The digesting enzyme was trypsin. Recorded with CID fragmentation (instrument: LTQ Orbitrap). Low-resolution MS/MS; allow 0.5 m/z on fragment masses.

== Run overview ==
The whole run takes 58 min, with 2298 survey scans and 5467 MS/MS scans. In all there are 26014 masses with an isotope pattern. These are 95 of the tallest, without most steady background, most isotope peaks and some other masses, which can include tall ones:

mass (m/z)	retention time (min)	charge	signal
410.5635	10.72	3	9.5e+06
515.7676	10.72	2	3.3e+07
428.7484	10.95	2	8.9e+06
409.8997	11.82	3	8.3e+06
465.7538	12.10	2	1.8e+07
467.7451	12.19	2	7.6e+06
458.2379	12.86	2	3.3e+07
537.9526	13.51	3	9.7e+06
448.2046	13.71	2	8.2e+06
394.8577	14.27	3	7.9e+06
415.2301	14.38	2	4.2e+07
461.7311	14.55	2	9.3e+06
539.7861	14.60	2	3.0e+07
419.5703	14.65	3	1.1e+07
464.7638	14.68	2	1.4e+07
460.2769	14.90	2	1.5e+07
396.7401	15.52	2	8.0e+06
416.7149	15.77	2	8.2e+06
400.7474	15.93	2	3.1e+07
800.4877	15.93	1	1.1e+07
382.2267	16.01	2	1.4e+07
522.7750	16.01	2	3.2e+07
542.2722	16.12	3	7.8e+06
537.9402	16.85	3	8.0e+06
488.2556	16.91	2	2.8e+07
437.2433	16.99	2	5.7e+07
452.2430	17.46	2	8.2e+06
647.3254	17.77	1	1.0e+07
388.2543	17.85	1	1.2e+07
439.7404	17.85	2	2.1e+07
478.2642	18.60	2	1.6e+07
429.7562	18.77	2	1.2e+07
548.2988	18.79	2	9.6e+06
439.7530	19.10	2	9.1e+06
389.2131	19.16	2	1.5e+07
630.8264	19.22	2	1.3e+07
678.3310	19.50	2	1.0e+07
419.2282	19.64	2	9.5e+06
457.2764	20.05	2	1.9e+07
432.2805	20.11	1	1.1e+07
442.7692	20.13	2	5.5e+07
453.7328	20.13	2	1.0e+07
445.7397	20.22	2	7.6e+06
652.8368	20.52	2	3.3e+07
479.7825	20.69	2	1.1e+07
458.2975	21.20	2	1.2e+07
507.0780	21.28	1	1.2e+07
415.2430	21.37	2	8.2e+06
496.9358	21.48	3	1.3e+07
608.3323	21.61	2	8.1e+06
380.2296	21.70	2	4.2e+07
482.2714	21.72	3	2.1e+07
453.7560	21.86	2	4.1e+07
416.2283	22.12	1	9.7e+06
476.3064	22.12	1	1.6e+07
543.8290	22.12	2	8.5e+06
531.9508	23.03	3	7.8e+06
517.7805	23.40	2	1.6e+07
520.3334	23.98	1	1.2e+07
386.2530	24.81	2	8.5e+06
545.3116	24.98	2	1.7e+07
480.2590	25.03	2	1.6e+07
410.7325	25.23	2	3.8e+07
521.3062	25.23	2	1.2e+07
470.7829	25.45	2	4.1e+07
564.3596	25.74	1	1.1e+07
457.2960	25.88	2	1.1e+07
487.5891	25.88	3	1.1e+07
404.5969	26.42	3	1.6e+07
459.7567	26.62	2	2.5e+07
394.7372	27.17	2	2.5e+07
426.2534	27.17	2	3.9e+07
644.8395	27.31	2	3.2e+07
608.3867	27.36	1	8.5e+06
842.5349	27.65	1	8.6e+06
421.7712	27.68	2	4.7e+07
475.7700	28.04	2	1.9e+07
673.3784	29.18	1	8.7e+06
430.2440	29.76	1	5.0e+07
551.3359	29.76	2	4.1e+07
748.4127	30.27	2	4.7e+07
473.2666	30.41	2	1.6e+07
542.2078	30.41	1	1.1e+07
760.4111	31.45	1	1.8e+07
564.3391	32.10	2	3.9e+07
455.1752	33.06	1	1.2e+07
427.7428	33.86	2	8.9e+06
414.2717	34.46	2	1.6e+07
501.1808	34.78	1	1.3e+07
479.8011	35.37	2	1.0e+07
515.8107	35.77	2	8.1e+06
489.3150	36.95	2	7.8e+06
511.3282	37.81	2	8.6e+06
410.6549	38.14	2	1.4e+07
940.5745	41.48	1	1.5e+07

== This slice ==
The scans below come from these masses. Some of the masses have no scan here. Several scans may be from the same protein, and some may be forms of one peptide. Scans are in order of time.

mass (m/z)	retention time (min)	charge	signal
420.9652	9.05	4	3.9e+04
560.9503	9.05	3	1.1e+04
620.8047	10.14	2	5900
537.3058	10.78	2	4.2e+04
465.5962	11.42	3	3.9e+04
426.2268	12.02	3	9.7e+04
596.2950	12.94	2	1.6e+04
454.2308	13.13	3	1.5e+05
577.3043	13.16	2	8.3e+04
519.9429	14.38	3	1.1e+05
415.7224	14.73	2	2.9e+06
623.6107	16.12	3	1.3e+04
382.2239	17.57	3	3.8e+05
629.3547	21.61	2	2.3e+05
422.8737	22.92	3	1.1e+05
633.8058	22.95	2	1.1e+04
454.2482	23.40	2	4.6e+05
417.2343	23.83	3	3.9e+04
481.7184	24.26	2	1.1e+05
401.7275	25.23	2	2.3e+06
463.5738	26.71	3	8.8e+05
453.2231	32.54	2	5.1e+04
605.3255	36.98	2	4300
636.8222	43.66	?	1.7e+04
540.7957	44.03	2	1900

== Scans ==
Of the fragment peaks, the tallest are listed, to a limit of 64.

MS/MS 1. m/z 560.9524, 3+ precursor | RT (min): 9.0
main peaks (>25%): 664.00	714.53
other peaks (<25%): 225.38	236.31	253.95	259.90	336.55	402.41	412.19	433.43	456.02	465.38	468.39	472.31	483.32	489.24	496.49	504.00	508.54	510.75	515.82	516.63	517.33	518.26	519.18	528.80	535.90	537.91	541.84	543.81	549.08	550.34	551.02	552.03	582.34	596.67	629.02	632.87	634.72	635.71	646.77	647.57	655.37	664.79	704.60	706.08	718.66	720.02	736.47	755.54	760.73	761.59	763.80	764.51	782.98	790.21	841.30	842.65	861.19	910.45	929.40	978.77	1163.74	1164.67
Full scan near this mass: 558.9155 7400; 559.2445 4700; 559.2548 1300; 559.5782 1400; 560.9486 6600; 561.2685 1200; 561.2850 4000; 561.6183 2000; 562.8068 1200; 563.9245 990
Fragment assignments:
y13(2+) 714.53
y12(2+) 664.00
y14(2+) 763.80
y4(2+) 259.90
y8-18 910.45
y4 518.26
b10(2+) 489.24
b12(2+) 582.34
y7 841.30
b12 1163.74
b5 412.19
Ranked matches:
- GPVTGNNISHAN(deam)NKTR (0.90)
- GPVTGNNISHANN(deam)KTR (0.05)
The fragments leave the site open.

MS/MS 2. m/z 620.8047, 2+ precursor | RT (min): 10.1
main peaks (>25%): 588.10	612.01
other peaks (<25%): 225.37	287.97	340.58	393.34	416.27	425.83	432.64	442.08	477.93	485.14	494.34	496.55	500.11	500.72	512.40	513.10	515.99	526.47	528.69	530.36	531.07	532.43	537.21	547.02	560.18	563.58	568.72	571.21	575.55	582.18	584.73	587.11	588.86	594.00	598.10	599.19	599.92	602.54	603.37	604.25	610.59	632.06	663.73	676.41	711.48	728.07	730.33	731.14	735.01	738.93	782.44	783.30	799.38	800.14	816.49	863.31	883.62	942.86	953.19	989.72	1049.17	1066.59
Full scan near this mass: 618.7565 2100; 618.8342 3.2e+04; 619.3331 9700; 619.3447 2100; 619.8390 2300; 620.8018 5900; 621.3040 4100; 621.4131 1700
Fragment assignments:
precursor-18(2+) 612.01
b6-17 513.10
y7 782.44
y6 711.48
b11 1066.59
y9(2+) 500.11
b6 530.36
y4 496.55
y8 883.62
b9-17 799.38
b6-18 512.40
y7 13C 783.30
b9 816.49
y5 610.59
Ranked matches:
- NGADTATNAHLR (0.99)

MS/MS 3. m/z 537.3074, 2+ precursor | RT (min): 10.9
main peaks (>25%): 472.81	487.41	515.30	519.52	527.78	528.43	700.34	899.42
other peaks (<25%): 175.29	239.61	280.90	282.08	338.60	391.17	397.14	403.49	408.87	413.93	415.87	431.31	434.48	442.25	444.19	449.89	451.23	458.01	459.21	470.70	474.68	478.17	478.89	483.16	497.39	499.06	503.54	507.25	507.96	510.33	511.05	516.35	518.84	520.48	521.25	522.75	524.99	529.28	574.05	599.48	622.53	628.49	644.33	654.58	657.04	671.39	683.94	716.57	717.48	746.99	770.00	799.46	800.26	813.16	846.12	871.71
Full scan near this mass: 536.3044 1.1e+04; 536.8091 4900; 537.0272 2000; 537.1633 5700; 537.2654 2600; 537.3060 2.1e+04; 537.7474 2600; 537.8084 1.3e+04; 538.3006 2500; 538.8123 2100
Fragment assignments:
precursor-18(2+) 528.43
y8 or b9 899.42
y1 or b2 175.29
b7 644.33
y6 671.39
y6-17 654.58
Ranked matches:
- SSEVAGLVRR (0.45)

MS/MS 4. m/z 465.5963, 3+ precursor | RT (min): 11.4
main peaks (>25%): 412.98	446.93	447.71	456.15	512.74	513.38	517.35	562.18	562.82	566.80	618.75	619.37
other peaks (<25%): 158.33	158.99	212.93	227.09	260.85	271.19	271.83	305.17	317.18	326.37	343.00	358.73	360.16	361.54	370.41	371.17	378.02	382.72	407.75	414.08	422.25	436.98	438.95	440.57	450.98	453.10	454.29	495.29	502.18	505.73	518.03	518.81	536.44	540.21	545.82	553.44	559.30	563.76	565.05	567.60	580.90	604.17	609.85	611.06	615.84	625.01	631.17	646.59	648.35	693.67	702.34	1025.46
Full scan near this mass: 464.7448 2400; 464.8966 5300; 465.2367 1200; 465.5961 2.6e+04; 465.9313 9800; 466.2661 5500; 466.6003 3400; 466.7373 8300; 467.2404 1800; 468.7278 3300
Fragment assignments:
y13(2+) 618.75
y11(2+) 512.74
y13(3+) 412.98
y12(2+) 562.18
b9(2+) 447.71
y8 702.34
y6 502.18
b14(2+) 625.01
b12(3+) 360.16
y13-18(2+) 609.85
y3 317.18
b4 371.17
y7 631.17
b2 158.99
b8(2+) 382.72
Ranked matches:
- SALVGHKAEGGAGLK (0.99)

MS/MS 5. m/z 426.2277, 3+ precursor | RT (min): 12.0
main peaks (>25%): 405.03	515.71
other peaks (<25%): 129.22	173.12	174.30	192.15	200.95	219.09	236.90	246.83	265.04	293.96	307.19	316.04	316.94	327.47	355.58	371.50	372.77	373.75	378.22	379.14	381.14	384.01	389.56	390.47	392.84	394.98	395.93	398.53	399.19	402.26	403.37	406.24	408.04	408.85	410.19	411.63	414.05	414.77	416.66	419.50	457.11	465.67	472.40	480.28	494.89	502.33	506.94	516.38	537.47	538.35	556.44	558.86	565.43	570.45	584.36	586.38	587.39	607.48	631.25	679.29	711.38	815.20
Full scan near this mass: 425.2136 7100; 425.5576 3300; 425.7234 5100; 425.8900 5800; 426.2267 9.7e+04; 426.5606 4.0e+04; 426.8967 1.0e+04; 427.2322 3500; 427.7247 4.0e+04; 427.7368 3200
Fragment assignments:
y9(2+) 515.71
y10(2+) 565.43
a2 219.09
y7-18(2+) 399.19
y6(2+) 372.77
y4 502.33
Ranked matches:
- M(ox)VTNAIEKAQR (0.99)

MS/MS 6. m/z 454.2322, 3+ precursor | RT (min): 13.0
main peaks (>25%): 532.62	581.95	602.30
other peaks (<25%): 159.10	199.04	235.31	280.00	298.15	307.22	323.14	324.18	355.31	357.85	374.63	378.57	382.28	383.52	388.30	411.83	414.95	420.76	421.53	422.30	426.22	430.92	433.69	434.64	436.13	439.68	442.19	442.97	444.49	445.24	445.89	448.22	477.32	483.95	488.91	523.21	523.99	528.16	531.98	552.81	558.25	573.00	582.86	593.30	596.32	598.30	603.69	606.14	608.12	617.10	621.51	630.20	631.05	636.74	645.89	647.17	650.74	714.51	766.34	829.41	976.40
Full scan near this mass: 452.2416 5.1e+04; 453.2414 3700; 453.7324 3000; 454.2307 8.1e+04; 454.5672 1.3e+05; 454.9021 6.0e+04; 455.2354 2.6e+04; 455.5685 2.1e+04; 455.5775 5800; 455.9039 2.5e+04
Fragment assignments: -
Ranked matches: no peptide assigned

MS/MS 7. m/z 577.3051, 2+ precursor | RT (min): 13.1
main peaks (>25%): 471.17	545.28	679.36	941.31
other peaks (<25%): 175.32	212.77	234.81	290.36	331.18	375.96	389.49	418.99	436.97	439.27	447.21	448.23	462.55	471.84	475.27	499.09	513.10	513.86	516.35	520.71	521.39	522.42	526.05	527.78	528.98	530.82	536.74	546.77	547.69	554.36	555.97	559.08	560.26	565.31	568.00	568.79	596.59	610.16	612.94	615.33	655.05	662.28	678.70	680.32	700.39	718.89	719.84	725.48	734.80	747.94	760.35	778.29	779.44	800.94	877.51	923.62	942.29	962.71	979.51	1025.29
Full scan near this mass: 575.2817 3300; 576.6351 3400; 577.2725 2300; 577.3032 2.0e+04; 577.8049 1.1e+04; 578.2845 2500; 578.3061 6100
Fragment assignments:
y7(2+) 471.17
y7 941.31
y5 679.36
y6 778.29
y8(2+) 520.71
y4 565.31
precursor-18(2+) 568.00
b4 475.27
y7 13C 942.29
y6 13C 779.44
b8 979.51
y5 13C 680.32
b6-17 700.39
y6-18 760.35
Ranked matches:
- LVYVNKM(ox)DR (0.99)

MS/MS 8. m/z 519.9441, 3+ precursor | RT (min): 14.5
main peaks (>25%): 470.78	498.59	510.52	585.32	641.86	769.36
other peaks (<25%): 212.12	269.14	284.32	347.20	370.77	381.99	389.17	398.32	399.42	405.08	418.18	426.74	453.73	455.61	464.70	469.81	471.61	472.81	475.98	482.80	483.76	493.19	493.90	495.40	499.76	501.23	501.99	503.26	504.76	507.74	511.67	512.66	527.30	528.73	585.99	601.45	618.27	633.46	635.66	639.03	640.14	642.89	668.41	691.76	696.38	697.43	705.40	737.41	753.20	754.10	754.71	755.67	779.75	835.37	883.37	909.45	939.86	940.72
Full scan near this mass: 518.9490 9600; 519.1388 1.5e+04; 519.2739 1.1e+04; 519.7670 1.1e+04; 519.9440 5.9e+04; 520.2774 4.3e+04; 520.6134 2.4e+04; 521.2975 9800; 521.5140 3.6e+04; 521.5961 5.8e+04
Fragment assignments:
y12(2+) 641.86
y9(2+) 470.78
y11(2+) 585.32
b3 389.17
y3 418.18
b4 503.26
y7(2+) 370.77
b5 618.27
b9(2+) 493.90
Ranked matches:
- M(ox)KLNDLSPAPGSRR (0.99)

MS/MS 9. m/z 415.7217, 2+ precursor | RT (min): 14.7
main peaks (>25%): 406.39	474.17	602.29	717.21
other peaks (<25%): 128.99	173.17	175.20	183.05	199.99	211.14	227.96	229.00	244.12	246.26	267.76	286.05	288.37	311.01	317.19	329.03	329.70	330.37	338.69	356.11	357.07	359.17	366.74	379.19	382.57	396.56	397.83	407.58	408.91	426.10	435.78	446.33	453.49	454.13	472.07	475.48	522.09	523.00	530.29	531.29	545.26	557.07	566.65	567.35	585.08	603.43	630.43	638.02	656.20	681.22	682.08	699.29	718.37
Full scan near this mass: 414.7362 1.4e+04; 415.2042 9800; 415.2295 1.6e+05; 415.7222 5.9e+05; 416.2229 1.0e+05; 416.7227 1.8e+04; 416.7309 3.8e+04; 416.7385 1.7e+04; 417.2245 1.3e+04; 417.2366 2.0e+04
Fragment assignments:
precursor-18(2+) 406.39
y4 474.17
y3 359.17
y2 246.26
b4-18 454.13
b3 357.07
b4 472.07
y1 175.20
Ranked matches:
- QLDDIAR (0.40)
- IDADQLR (0.05)
More than one sequence is compatible with the scan.

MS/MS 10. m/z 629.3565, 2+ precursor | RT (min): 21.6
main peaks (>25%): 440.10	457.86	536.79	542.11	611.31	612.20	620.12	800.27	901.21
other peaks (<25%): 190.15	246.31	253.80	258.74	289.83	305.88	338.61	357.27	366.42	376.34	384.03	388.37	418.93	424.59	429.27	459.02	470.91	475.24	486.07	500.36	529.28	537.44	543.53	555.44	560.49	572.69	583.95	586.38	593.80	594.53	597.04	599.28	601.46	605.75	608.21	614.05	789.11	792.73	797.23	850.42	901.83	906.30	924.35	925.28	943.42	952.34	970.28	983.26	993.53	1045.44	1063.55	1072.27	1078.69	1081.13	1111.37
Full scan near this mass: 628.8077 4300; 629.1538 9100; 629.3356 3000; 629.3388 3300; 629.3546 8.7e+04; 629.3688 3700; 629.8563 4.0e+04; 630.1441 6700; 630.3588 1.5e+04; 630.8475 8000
Fragment assignments:
precursor-18(2+) 620.12
y9 901.21
y11-18(2+) 542.11
y8 800.27
b5 457.86
b5-18 440.10
b4 357.27
b5 13C 459.02
b12 1111.37
Ranked matches:
- VGTVTPDVATAVK (0.40)

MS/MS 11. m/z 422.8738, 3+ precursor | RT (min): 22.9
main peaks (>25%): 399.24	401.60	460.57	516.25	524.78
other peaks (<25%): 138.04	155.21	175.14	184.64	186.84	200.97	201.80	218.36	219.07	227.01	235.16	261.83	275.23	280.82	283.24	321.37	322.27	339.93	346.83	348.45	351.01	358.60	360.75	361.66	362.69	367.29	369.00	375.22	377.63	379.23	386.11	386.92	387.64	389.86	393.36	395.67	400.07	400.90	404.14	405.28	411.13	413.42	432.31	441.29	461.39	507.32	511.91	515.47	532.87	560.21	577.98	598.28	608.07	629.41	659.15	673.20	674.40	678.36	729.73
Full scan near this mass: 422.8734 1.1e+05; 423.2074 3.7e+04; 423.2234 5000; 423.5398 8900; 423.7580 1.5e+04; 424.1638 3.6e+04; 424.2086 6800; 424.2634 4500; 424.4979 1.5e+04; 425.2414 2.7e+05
Fragment assignments:
y9(2+) 524.78
y8(2+) 460.57
b4 404.14
y6(2+) 358.60
y4 560.21
b2 219.07
b4-18 386.11
y7(2+) 432.31
y1 175.14
b6 608.07
Ranked matches:
- SMQGFGVHTFR (0.99)

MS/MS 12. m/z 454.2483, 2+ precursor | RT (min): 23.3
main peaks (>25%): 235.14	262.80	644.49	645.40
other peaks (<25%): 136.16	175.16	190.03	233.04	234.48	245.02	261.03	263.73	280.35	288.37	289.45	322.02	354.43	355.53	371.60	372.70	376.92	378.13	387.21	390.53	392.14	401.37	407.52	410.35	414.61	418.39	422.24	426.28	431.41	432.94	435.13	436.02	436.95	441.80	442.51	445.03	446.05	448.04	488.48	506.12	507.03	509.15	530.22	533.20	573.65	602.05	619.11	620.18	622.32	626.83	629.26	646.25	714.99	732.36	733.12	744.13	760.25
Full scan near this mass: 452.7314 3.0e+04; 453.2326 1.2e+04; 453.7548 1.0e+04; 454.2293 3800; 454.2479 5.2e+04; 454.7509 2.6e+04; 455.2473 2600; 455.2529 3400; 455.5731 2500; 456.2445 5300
Fragment assignments:
y5 645.40
b2 262.80
a2 235.14
precursor-18(2+) 445.03
Imm-Y 136.16
y2 288.37
y1 175.16
y4 530.22
b3 378.13
y5 13C 646.25
y3 401.37
b4 507.03
Ranked matches:
- VYDELIR (0.95)

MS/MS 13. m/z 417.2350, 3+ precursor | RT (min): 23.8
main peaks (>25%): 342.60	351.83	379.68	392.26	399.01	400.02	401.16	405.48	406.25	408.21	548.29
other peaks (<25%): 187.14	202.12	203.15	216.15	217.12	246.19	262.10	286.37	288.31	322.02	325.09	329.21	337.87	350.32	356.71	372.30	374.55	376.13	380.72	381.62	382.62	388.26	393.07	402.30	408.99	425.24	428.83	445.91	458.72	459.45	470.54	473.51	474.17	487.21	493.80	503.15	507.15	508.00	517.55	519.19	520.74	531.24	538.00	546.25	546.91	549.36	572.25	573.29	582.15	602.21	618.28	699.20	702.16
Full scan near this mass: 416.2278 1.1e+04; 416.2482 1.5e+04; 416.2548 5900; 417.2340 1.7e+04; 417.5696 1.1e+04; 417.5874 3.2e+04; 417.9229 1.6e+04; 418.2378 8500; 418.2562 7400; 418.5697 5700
Fragment assignments:
b7(2+) 351.83
y4 548.29
b7 702.16
b8(2+) 425.24
y4 13C 549.36
y9(2+) 546.25
b5 487.21
Ranked matches:
- ASKAESQFLIR (0.30)
- VYKTGNLVEAR (0.15)
More than one sequence is compatible with the scan.

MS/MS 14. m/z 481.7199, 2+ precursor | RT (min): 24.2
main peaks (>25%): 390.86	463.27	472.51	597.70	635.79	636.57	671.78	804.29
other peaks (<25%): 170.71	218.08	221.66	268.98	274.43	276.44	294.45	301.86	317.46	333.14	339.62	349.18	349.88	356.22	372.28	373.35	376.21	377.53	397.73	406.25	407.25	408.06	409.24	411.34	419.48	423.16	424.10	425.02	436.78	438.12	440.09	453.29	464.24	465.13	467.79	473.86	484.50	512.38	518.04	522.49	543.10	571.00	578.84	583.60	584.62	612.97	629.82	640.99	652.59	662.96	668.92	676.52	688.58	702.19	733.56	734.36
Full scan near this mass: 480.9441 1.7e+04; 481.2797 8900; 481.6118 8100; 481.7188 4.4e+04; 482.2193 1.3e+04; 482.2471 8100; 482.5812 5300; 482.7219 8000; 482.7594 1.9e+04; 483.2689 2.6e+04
Fragment assignments:
y6 804.29
precursor-18(2+) 472.51
b4 409.24
y3 423.16
Ranked matches:
- ASYSMEFK (0.55)

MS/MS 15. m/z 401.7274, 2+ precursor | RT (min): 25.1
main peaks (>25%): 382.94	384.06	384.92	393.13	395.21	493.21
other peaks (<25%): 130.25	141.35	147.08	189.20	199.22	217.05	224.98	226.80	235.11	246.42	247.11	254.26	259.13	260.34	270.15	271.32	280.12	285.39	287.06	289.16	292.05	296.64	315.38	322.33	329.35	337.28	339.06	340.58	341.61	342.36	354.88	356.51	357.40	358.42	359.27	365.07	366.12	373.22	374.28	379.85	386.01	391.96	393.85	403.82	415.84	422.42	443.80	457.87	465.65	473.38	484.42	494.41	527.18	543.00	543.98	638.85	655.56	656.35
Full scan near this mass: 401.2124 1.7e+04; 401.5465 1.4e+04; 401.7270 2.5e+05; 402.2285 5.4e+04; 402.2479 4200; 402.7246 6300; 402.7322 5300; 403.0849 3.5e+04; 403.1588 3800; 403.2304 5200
Fragment assignments:
precursor-18(2+) 393.13
y1 147.08
y2 260.34
b2 189.20
y3 357.40
Ranked matches:
- MGSGIPIK (0.40)

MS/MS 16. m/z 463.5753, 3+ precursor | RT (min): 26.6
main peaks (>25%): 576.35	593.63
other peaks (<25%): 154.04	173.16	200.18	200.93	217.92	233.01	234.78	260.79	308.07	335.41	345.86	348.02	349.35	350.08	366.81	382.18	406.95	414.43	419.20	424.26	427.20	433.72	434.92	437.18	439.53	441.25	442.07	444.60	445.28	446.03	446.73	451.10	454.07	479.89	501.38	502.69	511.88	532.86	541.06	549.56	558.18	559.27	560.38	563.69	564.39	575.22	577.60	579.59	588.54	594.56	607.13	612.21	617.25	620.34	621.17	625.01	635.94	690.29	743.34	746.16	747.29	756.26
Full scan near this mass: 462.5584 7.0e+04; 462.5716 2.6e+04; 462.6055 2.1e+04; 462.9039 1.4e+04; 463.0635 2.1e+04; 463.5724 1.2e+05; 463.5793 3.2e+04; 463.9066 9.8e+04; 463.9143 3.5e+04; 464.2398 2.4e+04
Fragment assignments: -
Ranked matches: no reliable match

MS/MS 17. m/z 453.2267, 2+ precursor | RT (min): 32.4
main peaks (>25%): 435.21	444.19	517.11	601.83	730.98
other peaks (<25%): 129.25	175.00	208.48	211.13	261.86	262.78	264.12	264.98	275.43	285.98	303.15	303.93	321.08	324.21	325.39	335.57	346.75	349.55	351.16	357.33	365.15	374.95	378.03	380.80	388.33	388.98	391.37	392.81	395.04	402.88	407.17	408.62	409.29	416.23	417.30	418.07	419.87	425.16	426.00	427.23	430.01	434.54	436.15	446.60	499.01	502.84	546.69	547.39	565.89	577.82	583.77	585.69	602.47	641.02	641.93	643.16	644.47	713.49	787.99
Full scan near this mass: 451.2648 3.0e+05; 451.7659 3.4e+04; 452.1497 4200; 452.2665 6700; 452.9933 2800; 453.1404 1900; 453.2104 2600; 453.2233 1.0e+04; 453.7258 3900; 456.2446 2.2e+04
Fragment assignments:
b7 730.98
precursor-18(2+) 444.19
b6 601.83
y5 517.11
b5 502.84
y4 402.88
b8 787.99
y3 303.93
b4 388.98
y2 175.00
y3-18 285.98
y5-18 499.01
Ranked matches:
- SMGLNVEGV (0.50)

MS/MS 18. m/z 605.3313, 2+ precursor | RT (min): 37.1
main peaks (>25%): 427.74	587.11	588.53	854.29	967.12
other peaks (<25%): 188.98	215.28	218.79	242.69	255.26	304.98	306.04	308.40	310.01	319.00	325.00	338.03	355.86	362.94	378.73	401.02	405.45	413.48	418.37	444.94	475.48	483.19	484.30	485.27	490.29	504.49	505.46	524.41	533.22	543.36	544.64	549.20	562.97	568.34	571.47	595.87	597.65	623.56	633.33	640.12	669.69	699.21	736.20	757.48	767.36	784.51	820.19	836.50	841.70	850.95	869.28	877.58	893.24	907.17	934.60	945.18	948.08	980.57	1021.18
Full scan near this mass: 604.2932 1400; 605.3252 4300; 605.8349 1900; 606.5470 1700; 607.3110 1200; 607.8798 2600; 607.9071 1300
Fragment assignments: -
Ranked matches: unknown

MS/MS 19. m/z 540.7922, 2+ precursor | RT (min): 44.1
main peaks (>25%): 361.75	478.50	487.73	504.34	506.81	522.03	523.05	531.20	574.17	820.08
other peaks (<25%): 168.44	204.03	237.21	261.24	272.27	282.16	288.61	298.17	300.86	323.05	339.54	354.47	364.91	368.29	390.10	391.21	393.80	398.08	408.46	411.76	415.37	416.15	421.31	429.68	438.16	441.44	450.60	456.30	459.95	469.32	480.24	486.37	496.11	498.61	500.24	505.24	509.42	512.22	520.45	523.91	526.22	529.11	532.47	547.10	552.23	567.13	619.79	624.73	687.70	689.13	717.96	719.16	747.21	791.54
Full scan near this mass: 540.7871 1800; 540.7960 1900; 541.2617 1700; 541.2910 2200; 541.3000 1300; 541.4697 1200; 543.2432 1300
Fragment assignments:
b4 506.81
y6 574.17
b7 820.08
y4 361.75
b6 719.16
y2 204.03
b3-18 390.10
Ranked matches:
- (ac)-MYAVIVTGGK (0.90)

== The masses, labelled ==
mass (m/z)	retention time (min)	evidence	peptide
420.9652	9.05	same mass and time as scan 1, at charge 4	GPVTGNNISHAN(deam)NKTR (site uncertain)
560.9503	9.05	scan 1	GPVTGNNISHAN(deam)NKTR (site uncertain)
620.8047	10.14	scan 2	NGADTATNAHLR
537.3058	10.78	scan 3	SSEVAGLVRR (only a guess)
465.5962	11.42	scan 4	SALVGHKAEGGAGLK
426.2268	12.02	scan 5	M(ox)VTNAIEKAQR
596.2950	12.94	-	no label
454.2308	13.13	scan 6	no label
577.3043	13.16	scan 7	LVYVNKM(ox)DR
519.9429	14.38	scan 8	M(ox)KLNDLSPAPGSRR
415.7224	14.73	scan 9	QLDDIAR (only a guess)
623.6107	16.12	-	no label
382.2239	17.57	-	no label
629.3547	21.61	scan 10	VGTVTPDVATAVK (only a guess)
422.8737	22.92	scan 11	SMQGFGVHTFR
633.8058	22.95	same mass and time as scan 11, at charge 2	SMQGFGVHTFR
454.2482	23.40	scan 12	VYDELIR
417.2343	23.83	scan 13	ASKAESQFLIR (only a guess)
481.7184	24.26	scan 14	ASYSMEFK (uncertain)
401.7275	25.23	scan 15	MGSGIPIK (only a guess)
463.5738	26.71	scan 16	no label
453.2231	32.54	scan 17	SMGLNVEGV (only a guess)
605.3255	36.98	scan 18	no label
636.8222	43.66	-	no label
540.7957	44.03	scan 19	(ac)-MYAVIVTGGK